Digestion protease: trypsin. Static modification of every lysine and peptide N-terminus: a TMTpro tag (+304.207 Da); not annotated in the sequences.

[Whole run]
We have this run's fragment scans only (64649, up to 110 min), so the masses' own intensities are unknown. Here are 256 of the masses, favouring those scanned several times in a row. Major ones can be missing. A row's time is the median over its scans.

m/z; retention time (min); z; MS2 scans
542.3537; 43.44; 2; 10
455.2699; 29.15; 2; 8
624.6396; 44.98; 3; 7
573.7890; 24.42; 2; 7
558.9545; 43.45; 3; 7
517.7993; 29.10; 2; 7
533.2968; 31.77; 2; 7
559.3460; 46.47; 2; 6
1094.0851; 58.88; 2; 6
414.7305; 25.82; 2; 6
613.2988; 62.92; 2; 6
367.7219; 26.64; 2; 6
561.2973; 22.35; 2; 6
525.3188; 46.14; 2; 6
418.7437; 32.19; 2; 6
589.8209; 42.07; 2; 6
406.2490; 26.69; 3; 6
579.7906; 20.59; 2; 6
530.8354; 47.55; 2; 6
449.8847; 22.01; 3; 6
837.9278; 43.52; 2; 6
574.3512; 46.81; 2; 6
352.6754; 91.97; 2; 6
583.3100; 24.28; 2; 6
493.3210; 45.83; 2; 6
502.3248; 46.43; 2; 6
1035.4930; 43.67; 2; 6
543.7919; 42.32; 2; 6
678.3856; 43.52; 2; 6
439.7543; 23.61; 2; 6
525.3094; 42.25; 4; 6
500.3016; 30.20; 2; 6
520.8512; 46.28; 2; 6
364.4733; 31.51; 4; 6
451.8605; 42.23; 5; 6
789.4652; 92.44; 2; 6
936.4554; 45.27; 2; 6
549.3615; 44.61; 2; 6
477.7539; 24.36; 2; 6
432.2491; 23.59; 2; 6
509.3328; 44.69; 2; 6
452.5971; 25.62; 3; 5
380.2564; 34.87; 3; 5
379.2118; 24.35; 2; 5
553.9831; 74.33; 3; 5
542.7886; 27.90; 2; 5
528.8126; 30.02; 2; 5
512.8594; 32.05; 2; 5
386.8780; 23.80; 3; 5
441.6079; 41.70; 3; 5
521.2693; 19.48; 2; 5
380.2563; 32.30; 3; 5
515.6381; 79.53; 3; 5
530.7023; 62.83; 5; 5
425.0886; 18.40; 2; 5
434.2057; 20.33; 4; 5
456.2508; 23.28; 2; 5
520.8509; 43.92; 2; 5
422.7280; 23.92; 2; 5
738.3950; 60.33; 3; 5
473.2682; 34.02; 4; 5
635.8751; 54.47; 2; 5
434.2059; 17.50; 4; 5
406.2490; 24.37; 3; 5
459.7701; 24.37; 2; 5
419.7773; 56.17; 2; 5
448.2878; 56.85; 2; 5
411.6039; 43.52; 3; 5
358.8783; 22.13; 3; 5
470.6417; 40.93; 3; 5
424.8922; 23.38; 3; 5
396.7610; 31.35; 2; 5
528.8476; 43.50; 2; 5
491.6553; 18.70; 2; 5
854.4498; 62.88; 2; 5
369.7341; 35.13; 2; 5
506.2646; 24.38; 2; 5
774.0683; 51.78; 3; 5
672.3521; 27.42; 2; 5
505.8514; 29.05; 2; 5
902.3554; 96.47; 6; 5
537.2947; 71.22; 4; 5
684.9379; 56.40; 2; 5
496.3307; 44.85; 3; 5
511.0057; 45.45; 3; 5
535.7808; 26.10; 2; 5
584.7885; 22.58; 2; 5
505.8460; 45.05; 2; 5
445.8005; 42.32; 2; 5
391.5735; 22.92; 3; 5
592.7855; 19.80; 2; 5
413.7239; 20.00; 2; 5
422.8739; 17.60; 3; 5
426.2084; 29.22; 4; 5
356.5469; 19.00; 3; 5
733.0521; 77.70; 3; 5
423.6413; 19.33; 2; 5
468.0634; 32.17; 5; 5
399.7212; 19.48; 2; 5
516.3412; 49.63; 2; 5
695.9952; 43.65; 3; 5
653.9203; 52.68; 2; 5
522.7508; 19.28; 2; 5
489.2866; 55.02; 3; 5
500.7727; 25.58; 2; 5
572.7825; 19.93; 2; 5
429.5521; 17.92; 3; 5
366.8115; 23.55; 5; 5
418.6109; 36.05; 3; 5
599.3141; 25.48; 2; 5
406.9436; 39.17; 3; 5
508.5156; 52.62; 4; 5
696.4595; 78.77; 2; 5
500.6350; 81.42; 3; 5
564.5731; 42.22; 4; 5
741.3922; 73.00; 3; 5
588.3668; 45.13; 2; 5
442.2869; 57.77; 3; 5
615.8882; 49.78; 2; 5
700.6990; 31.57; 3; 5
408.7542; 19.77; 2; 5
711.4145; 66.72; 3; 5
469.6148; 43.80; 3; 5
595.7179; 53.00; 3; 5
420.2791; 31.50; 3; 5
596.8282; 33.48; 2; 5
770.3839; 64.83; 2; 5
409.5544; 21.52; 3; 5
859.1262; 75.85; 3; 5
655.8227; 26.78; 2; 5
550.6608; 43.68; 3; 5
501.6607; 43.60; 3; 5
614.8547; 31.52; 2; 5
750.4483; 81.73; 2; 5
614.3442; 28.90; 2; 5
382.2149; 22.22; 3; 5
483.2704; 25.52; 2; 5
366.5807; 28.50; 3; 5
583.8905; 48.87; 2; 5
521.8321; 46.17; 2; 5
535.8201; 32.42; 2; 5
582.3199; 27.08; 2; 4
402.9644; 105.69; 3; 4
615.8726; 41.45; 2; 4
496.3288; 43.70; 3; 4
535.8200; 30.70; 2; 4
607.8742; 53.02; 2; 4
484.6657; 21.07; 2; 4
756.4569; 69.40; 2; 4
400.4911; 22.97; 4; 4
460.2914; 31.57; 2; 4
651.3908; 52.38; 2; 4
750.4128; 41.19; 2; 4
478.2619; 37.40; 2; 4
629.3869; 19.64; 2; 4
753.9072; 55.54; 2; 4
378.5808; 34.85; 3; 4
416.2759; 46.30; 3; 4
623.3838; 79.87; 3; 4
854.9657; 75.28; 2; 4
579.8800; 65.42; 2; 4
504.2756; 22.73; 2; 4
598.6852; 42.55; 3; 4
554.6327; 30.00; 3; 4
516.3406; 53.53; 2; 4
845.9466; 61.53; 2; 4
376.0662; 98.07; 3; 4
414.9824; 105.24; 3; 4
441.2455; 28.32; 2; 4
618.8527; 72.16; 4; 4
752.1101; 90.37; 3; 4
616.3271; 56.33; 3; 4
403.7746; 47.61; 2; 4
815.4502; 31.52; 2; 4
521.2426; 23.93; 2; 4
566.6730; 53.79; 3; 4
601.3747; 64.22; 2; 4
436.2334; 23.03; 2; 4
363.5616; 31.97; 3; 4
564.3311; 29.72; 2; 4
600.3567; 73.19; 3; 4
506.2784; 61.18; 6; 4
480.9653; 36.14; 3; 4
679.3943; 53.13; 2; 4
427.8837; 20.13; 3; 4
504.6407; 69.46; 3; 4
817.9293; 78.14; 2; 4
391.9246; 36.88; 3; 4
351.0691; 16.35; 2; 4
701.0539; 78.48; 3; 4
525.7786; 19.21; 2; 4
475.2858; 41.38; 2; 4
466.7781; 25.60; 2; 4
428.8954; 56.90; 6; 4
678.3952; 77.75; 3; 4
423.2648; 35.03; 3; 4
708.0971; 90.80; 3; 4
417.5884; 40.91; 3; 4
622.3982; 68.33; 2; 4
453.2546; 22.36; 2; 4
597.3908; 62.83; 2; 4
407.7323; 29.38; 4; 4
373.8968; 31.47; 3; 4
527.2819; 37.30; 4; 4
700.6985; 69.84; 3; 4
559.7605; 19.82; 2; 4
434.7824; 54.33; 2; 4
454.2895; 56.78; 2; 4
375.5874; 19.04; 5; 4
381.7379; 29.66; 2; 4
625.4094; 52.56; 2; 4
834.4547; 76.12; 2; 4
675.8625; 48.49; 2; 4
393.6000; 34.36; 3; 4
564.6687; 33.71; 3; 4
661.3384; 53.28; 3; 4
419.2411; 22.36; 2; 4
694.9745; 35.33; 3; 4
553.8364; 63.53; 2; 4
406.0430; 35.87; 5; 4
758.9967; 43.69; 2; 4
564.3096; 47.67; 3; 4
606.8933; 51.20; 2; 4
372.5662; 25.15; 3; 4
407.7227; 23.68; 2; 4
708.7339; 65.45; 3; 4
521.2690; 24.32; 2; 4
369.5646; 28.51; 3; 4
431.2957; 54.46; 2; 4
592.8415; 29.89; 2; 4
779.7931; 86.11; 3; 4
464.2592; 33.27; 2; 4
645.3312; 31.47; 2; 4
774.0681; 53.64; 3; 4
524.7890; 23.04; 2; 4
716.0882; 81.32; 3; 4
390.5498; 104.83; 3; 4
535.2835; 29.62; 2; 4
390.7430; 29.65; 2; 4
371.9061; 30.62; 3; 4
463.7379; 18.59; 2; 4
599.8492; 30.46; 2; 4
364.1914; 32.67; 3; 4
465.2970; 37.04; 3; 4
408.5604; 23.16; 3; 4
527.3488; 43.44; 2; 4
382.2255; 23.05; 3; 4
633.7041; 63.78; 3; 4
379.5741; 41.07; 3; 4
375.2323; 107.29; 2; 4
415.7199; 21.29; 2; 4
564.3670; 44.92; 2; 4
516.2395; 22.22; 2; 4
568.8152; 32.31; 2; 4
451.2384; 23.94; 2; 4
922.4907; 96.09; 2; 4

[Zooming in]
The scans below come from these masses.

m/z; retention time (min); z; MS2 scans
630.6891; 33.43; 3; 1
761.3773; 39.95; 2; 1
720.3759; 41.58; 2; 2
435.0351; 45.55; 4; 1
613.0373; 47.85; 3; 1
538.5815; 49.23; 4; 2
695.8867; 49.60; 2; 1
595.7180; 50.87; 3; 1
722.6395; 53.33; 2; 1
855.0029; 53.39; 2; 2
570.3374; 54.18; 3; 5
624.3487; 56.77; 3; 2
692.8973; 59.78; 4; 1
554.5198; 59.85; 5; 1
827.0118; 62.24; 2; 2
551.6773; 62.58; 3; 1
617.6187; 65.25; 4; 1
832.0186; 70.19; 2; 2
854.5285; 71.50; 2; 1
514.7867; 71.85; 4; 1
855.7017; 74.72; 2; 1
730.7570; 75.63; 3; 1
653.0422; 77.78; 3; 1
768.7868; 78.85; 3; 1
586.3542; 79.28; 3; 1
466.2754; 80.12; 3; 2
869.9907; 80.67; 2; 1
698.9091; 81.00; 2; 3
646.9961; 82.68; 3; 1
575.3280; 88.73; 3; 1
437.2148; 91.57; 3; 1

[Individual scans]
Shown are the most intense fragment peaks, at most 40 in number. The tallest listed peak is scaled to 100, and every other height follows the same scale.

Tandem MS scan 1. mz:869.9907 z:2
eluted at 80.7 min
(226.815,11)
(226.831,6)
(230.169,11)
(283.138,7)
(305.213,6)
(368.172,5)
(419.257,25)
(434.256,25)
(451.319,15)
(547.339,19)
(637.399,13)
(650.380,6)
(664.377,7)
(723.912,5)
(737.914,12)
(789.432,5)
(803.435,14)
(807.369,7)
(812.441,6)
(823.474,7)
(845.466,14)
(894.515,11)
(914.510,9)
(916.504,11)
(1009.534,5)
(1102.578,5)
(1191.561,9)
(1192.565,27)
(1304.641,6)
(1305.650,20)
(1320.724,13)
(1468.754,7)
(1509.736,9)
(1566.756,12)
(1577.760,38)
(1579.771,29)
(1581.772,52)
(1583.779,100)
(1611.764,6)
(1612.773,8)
Sequence: NPTIDAWWK (prob. 0.99)
Interpreted peaks: whole tag (305.213); b1 (419.257); y1 (451.319); y2 (637.399); y3 (823.474); b5 (845.466); y4 (894.515); b6 (916.504); y5 (1009.534); b7 (1102.578); y8 (1320.724)

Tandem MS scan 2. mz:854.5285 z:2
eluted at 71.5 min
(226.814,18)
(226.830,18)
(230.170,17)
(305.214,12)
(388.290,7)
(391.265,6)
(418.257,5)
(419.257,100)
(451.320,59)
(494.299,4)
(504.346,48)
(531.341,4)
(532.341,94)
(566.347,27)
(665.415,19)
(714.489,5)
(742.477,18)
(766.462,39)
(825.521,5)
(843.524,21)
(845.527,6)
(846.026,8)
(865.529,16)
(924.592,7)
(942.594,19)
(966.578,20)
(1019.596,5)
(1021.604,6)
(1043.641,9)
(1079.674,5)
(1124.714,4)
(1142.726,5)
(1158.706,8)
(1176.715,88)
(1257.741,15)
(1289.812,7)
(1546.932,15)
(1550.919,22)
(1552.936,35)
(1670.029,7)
Sequence: NIPLTVTVDK (prob. 0.99)
Interpreted peaks: whole tag (305.214); a1 (391.265); b1 (419.257); y1 (451.320); a2 (504.346); b2 (532.341); y2 (566.347); y3 (665.415); b4 (742.477); y4 (766.462); b5-H2O (825.521); b5 (843.524); p-H2O++ (845.527); p-H2O++ isotope (846.026); y5 (865.529); b6-H2O (924.592); b6 (942.594); y6 (966.578); b7 (1043.641); y8-H2O (1158.706); y8 (1176.715); b9 (1257.741)

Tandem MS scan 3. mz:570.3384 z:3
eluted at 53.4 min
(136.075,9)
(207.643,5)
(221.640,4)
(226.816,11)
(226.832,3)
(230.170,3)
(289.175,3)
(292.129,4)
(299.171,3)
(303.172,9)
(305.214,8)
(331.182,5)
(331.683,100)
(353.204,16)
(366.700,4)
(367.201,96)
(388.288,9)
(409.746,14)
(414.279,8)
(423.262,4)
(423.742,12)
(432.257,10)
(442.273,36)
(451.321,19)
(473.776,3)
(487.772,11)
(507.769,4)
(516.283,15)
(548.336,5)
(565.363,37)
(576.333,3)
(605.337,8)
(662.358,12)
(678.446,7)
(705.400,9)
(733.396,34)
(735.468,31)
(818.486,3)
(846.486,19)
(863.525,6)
Sequence: HYGALQGLNK (prob. 0.99)
Interpreted peaks: immonium Y (136.075); b1++ (221.640); YGA internal (292.129); LQG internal (299.171); b2++ (303.172); whole tag (305.214); b3++ (331.683); b4++ (367.201); a1 (414.279); b5++ (423.742); b1 (442.273); y1 (451.321); b6++ (487.772); b7-NH3++ (507.769); b7++ (516.283); y2-NH3 (548.336); y2 (565.363); b2 (605.337); b3 (662.358); y3 (678.446); a4 (705.400); b4 (733.396); y4 (735.468); a5 (818.486); b5 (846.486); y5 (863.525)

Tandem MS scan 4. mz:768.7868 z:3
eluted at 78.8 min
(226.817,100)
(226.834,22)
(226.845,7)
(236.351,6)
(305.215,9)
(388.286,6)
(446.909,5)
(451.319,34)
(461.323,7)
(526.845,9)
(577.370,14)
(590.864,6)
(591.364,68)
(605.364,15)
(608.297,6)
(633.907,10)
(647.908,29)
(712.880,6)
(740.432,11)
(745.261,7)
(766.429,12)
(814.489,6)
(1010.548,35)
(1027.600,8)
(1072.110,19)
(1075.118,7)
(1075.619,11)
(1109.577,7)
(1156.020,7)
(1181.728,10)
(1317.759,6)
Sequence: KLAMEIPFGEEK (prob. 0.99)
Interpreted peaks: whole tag (305.215); y1 (451.319); b3++ (461.323); b4++ (526.845); b5++ (591.364); b6++ (647.908); y4 (766.429); y6 (1010.548); b5 (1181.728)

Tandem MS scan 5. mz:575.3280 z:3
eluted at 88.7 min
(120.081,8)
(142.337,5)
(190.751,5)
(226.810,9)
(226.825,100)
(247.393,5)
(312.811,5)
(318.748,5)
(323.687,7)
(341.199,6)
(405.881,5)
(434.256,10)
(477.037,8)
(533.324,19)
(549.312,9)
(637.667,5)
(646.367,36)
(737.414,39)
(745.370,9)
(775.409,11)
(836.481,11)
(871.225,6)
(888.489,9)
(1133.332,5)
Sequence: EVFGVLEPFNIR (prob. 0.99)
Interpreted peaks: immonium F (120.081); y5++ (323.687); b1 (434.256); b2 (533.324); y4 (549.312); y5 (646.367); b4 (737.414); y6 (775.409); b5 (836.481); y7 (888.489)

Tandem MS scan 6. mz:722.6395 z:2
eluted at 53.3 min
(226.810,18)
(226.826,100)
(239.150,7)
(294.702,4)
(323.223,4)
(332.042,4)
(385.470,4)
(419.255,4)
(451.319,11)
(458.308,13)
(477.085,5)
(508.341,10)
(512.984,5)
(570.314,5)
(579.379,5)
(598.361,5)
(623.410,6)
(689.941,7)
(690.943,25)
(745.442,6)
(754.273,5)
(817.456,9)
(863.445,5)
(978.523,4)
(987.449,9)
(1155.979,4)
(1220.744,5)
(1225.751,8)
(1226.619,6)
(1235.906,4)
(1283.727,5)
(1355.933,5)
Sequence: unknown

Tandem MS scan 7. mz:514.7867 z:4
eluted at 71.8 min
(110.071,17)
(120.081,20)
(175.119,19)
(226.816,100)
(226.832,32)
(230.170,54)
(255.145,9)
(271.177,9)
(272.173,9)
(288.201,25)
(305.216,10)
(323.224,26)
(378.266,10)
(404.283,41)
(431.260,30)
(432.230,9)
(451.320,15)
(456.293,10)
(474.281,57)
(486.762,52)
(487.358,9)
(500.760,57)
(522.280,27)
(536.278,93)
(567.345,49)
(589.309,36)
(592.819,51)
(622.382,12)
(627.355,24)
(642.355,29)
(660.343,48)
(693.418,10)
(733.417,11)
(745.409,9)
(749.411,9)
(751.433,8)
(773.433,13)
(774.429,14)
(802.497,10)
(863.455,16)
Sequence: NTTQNHALVLADWLR (prob. 0.99)
Interpreted peaks: immonium H (110.071); y1 (175.119); y2-NH3 (271.177); y2 (288.201); whole tag (305.216); y3 (474.281); b6++ (500.760); b7++ (536.278); y4 (589.309); b8++ (592.819); b9++ (642.355); y5 (660.343); b4 (749.411); y6 (773.433); b5 (863.455)

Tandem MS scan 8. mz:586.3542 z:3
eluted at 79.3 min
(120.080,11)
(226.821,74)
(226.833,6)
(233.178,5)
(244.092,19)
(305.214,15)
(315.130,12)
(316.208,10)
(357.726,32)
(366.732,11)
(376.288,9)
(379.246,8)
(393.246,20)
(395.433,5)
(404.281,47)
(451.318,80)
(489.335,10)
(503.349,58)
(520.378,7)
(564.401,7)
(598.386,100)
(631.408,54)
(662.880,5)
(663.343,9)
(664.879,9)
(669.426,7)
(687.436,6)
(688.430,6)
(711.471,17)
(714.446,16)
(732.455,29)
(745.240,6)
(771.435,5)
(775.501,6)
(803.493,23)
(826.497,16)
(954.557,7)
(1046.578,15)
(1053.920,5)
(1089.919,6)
Sequence: VVQTAQDLFK (prob. 0.99)
Interpreted peaks: immonium F (120.080); QD internal (244.092); whole tag (305.214); AQD internal (315.130); a1 (376.288); b1 (404.281); y1 (451.318); b2 (503.349); y2 (598.386); b3 (631.408); y3 (711.471); b4-H2O (714.446); b4 (732.455); a5 (775.501); b5 (803.493); y4 (826.497); y5 (954.557); b7 (1046.578)

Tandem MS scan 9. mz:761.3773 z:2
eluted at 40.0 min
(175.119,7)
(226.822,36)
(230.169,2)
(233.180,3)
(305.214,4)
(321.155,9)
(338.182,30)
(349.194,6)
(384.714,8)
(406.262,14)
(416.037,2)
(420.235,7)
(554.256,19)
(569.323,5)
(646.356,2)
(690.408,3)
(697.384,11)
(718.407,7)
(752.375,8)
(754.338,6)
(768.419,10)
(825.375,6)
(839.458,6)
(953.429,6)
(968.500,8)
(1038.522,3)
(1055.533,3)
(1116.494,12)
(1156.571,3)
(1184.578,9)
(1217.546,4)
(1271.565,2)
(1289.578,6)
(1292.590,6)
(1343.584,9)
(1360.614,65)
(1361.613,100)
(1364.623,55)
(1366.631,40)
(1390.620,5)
Sequence: TYQAAESEYR (prob. 0.99)
Interpreted peaks: y1 (175.119); whole tag (305.214); y2-NH3 (321.155); y2 (338.182); b1 (406.262); y4 (554.256); b2 (569.323); b3 (697.384); p-H2O++ (752.375); y6 (754.338); b4 (768.419); y7 (825.375); b5 (839.458); y8 (953.429); b6 (968.500); b7 (1055.533); y9 (1116.494); b8 (1184.578)

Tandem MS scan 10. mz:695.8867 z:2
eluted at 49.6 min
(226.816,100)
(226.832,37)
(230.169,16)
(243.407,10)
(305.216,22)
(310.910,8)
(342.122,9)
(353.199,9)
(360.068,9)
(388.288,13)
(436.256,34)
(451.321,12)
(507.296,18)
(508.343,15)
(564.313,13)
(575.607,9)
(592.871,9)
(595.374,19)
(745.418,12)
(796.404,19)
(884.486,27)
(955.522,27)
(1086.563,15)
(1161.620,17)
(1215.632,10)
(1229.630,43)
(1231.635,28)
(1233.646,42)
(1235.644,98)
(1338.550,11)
Sequence: MAGMTSGK (prob. 0.99)
Interpreted peaks: whole tag (305.216); b1 (436.256); y1 (451.321); b2 (507.296); y2 (508.343); b3 (564.313); y3 (595.374); b5 (796.404); y6 (884.486); y7 (955.522)

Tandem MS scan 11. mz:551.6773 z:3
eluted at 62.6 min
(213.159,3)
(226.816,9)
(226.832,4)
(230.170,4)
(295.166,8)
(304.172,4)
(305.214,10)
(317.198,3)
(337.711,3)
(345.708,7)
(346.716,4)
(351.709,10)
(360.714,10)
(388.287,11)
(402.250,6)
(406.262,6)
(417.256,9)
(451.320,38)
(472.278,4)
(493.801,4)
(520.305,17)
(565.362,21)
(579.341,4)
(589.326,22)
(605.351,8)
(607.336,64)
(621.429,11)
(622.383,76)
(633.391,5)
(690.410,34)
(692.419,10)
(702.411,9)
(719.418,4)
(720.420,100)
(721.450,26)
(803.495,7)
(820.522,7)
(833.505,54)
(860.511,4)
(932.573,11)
Sequence: TNSIIVVGNK (prob. 0.99)
Interpreted peaks: IV internal (213.159); whole tag (305.214); y5-NH3++ (402.250); b1 (406.262); y1 (451.320); b2 (520.305); y2 (565.362); a3 (579.341); b3-H2O (589.326); y3-NH3 (605.351); b3 (607.336); y3 (622.383); b4-H2O (702.411); b4 (720.420); y4 (721.450); y5-NH3 (803.495); y5 (820.522); b5 (833.505); b6 (932.573)

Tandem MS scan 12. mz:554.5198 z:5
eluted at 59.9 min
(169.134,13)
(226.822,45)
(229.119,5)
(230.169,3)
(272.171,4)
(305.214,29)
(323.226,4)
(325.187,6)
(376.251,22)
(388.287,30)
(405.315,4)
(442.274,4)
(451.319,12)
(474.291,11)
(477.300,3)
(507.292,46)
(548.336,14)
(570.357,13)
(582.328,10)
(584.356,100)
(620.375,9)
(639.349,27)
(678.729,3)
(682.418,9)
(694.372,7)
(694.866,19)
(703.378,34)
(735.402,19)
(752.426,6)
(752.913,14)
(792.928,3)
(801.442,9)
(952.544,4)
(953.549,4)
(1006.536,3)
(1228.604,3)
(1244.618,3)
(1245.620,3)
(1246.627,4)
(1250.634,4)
Sequence: AMIDKPVQNSEGWKPR (prob. 0.99)
Interpreted peaks: ID internal (229.119); y2 (272.171); whole tag (305.214); PVQ internal (325.187); b1 (376.251); y5++ (474.291); b2 (507.292); DK internal (548.336); y7++ (582.328); b5++ (584.356); b3 (620.375); y8++ (639.349); y12+++ (678.729); b7++ (682.418); y9-H2O++ (694.372); y9-NH3++ (694.866); y9++ (703.378); b4 (735.402); y10++ (752.913); y11-NH3++ (792.928); y11++ (801.442)

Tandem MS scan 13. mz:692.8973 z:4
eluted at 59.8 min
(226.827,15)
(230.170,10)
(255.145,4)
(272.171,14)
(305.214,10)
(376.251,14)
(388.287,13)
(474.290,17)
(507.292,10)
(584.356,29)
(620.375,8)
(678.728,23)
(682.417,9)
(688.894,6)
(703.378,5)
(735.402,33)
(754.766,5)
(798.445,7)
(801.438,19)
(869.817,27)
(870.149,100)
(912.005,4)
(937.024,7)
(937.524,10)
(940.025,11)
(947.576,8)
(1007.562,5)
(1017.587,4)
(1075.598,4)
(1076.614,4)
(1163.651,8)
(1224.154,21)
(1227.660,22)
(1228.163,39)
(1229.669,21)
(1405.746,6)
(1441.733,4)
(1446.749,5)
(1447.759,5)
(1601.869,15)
Same neutral mass as scan 12, in a different charge state and at about the same time. Shared peaks include scan 12's b4, b5++, b7++, y2, y5++, y9++, y11++ and y12+++.
Sequence: AMIDKPVQNSEGWKPR (prob. 0.99)
Interpreted peaks: y2-NH3 (255.145); y2 (272.171); whole tag (305.214); b1 (376.251); y5++ (474.290); b2 (507.292); b5++ (584.356); b3 (620.375); y12+++ (678.728); b7++ (682.417); y9++ (703.378); b4 (735.402); y14+++ (754.766); y15+++ (798.445); y11++ (801.438); y5 (947.576); y12++ (1017.587); y6 (1076.614); y7 (1163.651); y9 (1405.746); y11 (1601.869)

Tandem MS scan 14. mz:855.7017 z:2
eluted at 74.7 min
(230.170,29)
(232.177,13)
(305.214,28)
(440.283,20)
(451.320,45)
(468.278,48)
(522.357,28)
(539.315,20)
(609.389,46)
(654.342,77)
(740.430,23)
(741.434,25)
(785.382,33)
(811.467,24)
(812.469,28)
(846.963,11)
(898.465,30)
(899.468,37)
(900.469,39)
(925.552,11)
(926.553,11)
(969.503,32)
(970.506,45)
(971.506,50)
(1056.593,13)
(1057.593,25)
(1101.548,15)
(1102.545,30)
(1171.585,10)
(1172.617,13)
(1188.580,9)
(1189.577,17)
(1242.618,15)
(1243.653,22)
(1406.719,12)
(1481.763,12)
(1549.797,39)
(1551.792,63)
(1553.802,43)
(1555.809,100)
Sequence: not identified
A peptide near this m/z would explain some peaks: YADMLAMSAK [z=2] - y1 (451.320); y2 (522.357); b2 (539.315); y3 (609.389); b3 (654.342); y4 (740.430); b4 (785.382); y5 (811.467); b5 (898.465); b6 (969.503)

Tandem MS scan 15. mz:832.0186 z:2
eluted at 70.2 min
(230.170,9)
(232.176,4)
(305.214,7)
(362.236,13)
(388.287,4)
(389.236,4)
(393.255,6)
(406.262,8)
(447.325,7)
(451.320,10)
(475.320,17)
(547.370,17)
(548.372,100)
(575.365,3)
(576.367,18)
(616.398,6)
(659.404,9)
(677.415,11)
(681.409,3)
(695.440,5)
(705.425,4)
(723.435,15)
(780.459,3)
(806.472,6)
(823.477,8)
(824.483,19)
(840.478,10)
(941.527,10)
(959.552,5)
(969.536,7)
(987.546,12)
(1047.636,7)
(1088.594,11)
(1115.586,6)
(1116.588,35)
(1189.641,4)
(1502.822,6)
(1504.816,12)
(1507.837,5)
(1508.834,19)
Sequence: TPIPLGVTEK (prob. 0.90)
Interpreted peaks: whole tag (305.214); b1 (406.262); y1 (451.320); a2 (475.320); b3 (616.398); y3 (681.409); b4-H2O (695.440); y7 (1047.636)

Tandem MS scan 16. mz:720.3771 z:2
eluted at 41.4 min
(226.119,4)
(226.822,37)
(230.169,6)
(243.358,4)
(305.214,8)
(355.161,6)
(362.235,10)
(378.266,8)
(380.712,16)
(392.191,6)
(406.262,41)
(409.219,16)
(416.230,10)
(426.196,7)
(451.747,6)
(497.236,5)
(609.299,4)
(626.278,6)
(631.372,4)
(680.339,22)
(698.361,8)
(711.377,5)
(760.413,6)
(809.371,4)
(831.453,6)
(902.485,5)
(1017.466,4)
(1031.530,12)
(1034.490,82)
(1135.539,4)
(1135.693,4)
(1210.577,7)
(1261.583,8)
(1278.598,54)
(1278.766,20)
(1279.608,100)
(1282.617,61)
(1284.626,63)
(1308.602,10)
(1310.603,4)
Sequence: TPQEAAEYAR (prob. 0.99)
Interpreted peaks: whole tag (305.214); PQE internal (355.161); a1 (378.266); y3-NH3 (392.191); b1 (406.262); y3 (409.219); PQEA internal (426.196); PQEAA internal (497.236); y5 (609.299); PQEAAE internal (626.278); b3 (631.372); y6 (680.339); p-H2O++ (711.377); b4 (760.413); y7 (809.371); b5 (831.453); b6 (902.485); y9-NH3 (1017.466); b7 (1031.530); y9 (1034.490)

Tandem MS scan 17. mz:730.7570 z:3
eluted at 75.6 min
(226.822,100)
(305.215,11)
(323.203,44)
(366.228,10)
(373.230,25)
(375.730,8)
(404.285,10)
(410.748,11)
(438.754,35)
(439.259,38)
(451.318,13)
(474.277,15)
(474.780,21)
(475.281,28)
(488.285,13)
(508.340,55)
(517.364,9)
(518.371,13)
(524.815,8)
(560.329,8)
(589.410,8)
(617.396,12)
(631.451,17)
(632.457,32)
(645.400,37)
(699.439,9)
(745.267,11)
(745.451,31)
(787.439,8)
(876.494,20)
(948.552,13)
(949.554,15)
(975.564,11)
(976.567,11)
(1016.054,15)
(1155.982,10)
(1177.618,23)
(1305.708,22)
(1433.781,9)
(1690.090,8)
Sequence: IQAQMVSDIAAIHGK (prob. 0.99)
Interpreted peaks: whole tag (305.215); y3++ (323.203); y1 (451.318); y2 (508.340); b3 (617.396); y3 (645.400); b4 (745.451); y12++ (787.439); b5 (876.494); b6 (975.564); b6 isotope (976.567); b8 (1177.618)

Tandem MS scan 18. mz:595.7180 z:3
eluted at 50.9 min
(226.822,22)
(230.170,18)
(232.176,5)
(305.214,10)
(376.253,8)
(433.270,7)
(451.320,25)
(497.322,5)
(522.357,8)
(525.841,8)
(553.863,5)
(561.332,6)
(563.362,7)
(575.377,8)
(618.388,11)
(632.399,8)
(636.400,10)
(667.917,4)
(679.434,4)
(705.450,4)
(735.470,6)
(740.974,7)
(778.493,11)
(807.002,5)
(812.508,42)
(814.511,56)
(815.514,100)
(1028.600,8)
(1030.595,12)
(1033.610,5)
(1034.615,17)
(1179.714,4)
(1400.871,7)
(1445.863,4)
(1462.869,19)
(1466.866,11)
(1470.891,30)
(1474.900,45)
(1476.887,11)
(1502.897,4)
Sequence: ALKEVNAK (prob. 0.99)
Interpreted peaks: whole tag (305.214); b1 (376.253); y1 (451.320); y2 (522.357); b4++ (525.841); b5++ (575.377); y3-H2O (618.388); b6++ (632.399); y3 (636.400); b7++ (667.917); y7++ (705.450); y4 (735.470)

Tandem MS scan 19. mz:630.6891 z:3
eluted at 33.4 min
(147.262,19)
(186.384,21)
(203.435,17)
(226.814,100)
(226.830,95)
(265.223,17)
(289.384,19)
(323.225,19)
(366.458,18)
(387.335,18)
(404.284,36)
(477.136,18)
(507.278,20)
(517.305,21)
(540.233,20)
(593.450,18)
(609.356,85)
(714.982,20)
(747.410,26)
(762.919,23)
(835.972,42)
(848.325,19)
Sequence: no peptide assigned

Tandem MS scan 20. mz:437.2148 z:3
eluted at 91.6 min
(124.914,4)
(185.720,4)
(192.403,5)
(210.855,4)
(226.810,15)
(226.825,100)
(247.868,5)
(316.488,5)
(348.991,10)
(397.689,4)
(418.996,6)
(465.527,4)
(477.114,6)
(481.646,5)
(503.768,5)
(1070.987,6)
Sequence: unassigned

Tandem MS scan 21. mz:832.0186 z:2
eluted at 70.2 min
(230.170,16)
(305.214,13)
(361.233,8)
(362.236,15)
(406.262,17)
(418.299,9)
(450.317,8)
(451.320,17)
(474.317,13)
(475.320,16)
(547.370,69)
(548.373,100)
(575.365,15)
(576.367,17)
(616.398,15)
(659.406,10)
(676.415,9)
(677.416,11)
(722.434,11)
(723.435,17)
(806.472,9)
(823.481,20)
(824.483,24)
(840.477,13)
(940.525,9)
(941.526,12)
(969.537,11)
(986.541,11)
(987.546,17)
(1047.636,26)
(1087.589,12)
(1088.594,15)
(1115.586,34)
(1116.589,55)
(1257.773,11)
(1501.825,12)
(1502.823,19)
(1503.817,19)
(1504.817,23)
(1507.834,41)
Same precursor as scan 15 and at about the same time. Shared peaks include scan 15's b1, b3, y1 and y7.
Sequence: TPIPLGVTEK (prob. 0.90)
Interpreted peaks: whole tag (305.214); b1 (406.262); y1 (451.320); a2 (475.320); b3 (616.398); y7 (1047.636); y9 (1257.773)

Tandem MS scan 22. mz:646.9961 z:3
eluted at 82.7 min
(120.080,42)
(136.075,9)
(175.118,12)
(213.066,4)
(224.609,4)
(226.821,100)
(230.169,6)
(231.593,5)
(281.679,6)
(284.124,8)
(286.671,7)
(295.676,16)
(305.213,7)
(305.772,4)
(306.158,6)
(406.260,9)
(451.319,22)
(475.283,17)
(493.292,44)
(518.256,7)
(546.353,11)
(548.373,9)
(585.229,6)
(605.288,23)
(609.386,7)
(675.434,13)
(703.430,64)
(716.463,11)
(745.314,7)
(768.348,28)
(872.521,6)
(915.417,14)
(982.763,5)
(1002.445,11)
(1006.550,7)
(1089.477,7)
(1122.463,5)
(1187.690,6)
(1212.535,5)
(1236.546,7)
Sequence: TSPLFSSFYSVEDR (prob. 0.99)
Interpreted peaks: immonium F (120.080); immonium Y (136.075); y1 (175.118); whole tag (305.213); b1 (406.260); b2-H2O (475.283); b2 (493.292); y4 (518.256); y5 (605.288); a4 (675.434); b4 (703.430); y6 (768.348); y7 (915.417); y8 (1002.445); b7-H2O (1006.550); y9 (1089.477); y10 (1236.546)

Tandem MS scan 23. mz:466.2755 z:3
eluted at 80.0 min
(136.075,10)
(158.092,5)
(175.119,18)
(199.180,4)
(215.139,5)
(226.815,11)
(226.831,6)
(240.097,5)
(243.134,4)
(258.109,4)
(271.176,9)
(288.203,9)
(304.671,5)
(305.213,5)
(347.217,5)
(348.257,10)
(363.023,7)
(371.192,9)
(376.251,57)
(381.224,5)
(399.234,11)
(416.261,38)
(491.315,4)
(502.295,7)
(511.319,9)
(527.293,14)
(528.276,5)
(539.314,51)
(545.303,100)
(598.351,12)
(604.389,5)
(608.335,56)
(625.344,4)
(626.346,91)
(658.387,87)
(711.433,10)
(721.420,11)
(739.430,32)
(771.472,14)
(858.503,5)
Sequence: AYSLLEQLR (prob. 0.99)
Interpreted peaks: immonium Y (136.075); y1-NH3 (158.092); y1 (175.119); LE-CO internal (215.139); EQ-H2O internal (240.097); LE internal (243.134); EQ internal (258.109); y2-NH3 (271.176); y2 (288.203); whole tag (305.213); a1 (348.257); LEQ internal (371.192); b1 (376.251); y3-NH3 (399.234); y3 (416.261); a2 (511.319); y4-H2O (527.293); y4-NH3 (528.276); b2 (539.314); y4 (545.303); a3 (598.351); b3-H2O (608.335); b3 (626.346); y5 (658.387); a4 (711.433); b4-H2O (721.420); b4 (739.430); y6 (771.472); y7 (858.503)

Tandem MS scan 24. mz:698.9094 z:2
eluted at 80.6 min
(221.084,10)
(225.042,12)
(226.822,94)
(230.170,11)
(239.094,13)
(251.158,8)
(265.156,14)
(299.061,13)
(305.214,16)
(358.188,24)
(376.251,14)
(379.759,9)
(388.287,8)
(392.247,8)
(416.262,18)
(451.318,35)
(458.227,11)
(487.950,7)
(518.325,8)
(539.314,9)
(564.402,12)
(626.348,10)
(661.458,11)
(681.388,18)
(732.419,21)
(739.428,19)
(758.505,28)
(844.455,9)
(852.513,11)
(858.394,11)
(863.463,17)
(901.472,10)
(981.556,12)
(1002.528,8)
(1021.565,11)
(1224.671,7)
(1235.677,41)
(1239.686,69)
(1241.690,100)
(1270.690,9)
Same neutral mass as scan 23, in a different charge state. Recurring here: that scan's b1, b2, b3, b4 and y3.
Sequence: AYSLLEQLR (prob. 0.90)
Interpreted peaks: whole tag (305.214); b1 (376.251); y3 (416.262); b2 (539.314); b3 (626.348); b4 (739.428); b5 (852.513); b6 (981.556); y8 (1021.565)

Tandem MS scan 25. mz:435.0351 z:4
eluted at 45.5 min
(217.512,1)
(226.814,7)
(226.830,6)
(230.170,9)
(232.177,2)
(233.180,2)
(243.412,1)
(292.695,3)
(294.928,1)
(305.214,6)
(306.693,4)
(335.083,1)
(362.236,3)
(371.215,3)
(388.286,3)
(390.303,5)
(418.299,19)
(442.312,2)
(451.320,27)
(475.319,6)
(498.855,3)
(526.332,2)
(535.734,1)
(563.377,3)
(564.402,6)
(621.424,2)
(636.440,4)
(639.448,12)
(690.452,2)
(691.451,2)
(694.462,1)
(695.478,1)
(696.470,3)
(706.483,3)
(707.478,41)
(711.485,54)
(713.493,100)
Sequence: GLHEIKK (prob. 0.90)
Interpreted peaks: whole tag (305.214); b3++ (306.693); b1 (362.236); b4++ (371.215); y2++ (442.312); y1 (451.320); b2 (475.319); y3++ (498.855); y4++ (563.377)

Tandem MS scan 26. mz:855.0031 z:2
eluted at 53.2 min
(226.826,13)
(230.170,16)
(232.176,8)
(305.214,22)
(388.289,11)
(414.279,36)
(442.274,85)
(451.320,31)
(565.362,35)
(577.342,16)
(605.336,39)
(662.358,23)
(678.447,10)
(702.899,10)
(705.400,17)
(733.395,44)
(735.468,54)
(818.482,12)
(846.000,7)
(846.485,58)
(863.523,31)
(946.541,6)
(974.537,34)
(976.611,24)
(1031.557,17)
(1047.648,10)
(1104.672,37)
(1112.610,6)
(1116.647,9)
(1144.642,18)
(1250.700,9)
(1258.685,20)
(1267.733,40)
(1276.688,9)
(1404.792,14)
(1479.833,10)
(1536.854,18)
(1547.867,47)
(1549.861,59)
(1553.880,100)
The same neutral mass as scan 3, at another charge and at about the same time. Shared peaks include that scan's b3, b4, b5, y1, y2, y3, y4 and y5.
Sequence: HYGALQGLNK (prob. 0.99)
Interpreted peaks: whole tag (305.214); a1 (414.279); b1 (442.274); y1 (451.320); y2 (565.362); a2 (577.342); b2 (605.336); b3 (662.358); y3 (678.447); a4 (705.400); b4 (733.395); y4 (735.468); a5 (818.482); p-H2O++ (846.000); b5 (846.485); y5 (863.523); a6 (946.541); b6 (974.537); y6 (976.611); b7 (1031.557); y7 (1047.648); y8 (1104.672); a8 (1116.647); b8 (1144.642); y9-NH3 (1250.700); b9 (1258.685); y9 (1267.733)

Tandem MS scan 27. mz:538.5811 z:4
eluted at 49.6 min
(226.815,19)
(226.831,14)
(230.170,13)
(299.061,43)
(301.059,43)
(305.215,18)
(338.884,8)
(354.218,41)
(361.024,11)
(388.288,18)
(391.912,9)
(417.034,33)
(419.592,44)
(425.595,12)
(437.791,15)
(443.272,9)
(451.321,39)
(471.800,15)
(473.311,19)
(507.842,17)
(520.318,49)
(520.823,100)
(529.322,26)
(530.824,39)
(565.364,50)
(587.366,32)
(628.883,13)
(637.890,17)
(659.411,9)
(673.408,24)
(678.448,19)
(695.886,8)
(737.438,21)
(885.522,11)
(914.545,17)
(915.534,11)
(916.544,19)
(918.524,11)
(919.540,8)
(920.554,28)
Sequence: HKAN(deam)LTAQINK (prob. 0.99)
Interpreted peaks: whole tag (305.215); b4+++ (354.218); b5+++ (391.912); b6+++ (425.595); b2++ (437.791); y1 (451.321); b3++ (473.311); b4++ (530.824); y2 (565.364); b5++ (587.366); b6-H2O++ (628.883); b6++ (637.890); b7++ (673.408); y3 (678.448); b8++ (737.438)

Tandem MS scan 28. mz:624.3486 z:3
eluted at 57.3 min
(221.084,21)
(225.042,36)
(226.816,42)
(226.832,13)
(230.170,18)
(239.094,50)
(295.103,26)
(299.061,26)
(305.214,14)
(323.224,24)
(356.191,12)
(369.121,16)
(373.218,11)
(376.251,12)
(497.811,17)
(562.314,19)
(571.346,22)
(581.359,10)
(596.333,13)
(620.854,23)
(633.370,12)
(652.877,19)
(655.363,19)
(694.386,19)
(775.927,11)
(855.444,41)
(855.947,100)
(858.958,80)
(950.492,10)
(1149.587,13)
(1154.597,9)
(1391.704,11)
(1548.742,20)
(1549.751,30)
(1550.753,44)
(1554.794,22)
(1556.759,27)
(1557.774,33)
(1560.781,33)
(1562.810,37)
Sequence: unidentified

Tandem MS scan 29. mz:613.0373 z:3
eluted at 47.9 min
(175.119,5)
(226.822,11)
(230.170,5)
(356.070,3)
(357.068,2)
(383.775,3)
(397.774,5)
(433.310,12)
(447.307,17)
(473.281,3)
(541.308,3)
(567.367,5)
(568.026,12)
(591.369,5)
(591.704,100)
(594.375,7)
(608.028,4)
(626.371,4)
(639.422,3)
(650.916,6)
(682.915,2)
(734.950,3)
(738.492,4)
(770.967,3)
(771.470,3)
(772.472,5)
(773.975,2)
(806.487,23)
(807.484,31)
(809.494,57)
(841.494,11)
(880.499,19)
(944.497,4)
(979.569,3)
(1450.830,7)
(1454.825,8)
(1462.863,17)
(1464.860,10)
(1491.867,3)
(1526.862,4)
Sequence: GKVPM(ox)NIVAQR (prob. 0.90)
Interpreted peaks: y1 (175.119); b2++ (397.774); b3++ (447.307); y4 (473.281); p-CH4SO+++ (591.704); b6++ (626.371); b7++ (682.915); y8-CH4SO (880.499); y8 (944.497); y9-CH4SO (979.569)

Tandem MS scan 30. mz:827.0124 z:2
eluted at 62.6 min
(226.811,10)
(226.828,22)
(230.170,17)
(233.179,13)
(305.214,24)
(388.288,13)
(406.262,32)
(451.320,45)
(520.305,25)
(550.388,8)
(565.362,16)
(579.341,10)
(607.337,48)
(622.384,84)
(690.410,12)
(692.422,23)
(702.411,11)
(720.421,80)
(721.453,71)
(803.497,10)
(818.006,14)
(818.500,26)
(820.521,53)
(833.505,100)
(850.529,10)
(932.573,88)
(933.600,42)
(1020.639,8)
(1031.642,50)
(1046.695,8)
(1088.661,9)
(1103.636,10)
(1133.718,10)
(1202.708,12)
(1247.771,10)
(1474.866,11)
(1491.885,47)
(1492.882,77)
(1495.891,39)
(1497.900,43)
The same neutral mass as scan 11, at another charge and at about the same time. The peaks in common include scan 11's b4, b5, b6, y1, y2, y3, y4 and y5.
Sequence: TNSIIVVGNK (prob. 0.99)
Interpreted peaks: whole tag (305.214); b1 (406.262); y1 (451.320); b2 (520.305); y2 (565.362); a3 (579.341); b3 (607.337); y3 (622.384); a4 (692.422); b4-H2O (702.411); b4 (720.421); y4 (721.453); y5-NH3 (803.497); p-H2O++ (818.006); p-NH3++ (818.500); y5 (820.521); b5 (833.505); b6 (932.573); y6 (933.600); b7 (1031.642); y7 (1046.695); b8 (1088.661); y8 (1133.718); b9 (1202.708); y9 (1247.771)

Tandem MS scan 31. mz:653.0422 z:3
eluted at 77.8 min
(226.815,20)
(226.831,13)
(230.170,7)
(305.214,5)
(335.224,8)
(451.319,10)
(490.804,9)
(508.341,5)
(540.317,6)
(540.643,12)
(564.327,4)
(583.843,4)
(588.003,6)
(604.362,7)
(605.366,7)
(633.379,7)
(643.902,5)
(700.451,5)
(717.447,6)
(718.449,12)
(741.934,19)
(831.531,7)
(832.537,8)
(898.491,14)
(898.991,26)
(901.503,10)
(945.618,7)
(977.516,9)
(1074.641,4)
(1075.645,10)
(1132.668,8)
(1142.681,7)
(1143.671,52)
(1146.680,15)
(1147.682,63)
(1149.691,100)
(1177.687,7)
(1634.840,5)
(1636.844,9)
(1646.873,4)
Sequence: QKDWVLAFADR (prob. 0.40) or something unlisted (prob. 0.60)
Interpreted peaks: whole tag (305.214); b3++ (490.804); b4++ (583.843); b5++ (633.379); y8 (977.516)

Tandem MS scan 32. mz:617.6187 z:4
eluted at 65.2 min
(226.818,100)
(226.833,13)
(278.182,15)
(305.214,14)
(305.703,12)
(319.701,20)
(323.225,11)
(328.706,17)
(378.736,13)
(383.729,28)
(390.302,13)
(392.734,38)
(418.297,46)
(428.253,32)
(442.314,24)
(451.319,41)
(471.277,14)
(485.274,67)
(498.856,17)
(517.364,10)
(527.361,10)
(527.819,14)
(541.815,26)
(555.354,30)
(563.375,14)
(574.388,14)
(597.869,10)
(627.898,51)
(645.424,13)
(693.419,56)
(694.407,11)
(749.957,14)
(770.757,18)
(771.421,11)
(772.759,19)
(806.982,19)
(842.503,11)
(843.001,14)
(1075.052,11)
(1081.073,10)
Sequence: LHTQANLMEEIKK (prob. 0.99)
Interpreted peaks: b2++ (278.182); whole tag (305.214); b3-H2O++ (319.701); b3++ (328.706); b4-H2O++ (383.729); a1 (390.302); b4++ (392.734); b1 (418.297); b5++ (428.253); y2++ (442.314); y1 (451.319); b6++ (485.274); y3++ (498.856); a2 (527.361); b7++ (541.815); b2 (555.354); y4++ (563.375); y5++ (627.898); y6++ (693.419); y7++ (749.957); y8++ (806.982); y9++ (842.503); y9++ isotope (843.001)

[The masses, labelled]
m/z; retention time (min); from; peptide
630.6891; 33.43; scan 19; not assigned
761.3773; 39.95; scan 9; TYQAAESEYR
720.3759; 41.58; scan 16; TPQEAAEYAR
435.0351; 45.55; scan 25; GLHEIKK
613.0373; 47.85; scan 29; GKVPM(ox)NIVAQR
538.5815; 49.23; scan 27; HKAN(deam)LTAQINK
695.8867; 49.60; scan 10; MAGMTSGK
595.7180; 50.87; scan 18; ALKEVNAK
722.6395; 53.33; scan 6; not assigned
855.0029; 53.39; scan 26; HYGALQGLNK
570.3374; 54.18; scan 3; HYGALQGLNK
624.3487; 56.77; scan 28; not assigned
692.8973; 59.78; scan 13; AMIDKPVQNSEGWKPR
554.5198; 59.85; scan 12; AMIDKPVQNSEGWKPR
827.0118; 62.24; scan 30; TNSIIVVGNK
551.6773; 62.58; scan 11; TNSIIVVGNK
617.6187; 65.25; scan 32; LHTQANLMEEIKK
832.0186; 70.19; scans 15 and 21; TPIPLGVTEK
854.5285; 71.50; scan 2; NIPLTVTVDK
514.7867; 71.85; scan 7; NTTQNHALVLADWLR
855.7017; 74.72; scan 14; not assigned
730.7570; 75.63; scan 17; IQAQMVSDIAAIHGK
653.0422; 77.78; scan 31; QKDWVLAFADR (only a guess)
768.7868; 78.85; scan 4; KLAMEIPFGEEK
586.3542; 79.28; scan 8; VVQTAQDLFK
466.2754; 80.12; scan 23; AYSLLEQLR
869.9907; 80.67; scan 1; NPTIDAWWK
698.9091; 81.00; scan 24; AYSLLEQLR
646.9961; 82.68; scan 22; TSPLFSSFYSVEDR
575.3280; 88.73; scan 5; EVFGVLEPFNIR
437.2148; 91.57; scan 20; not assigned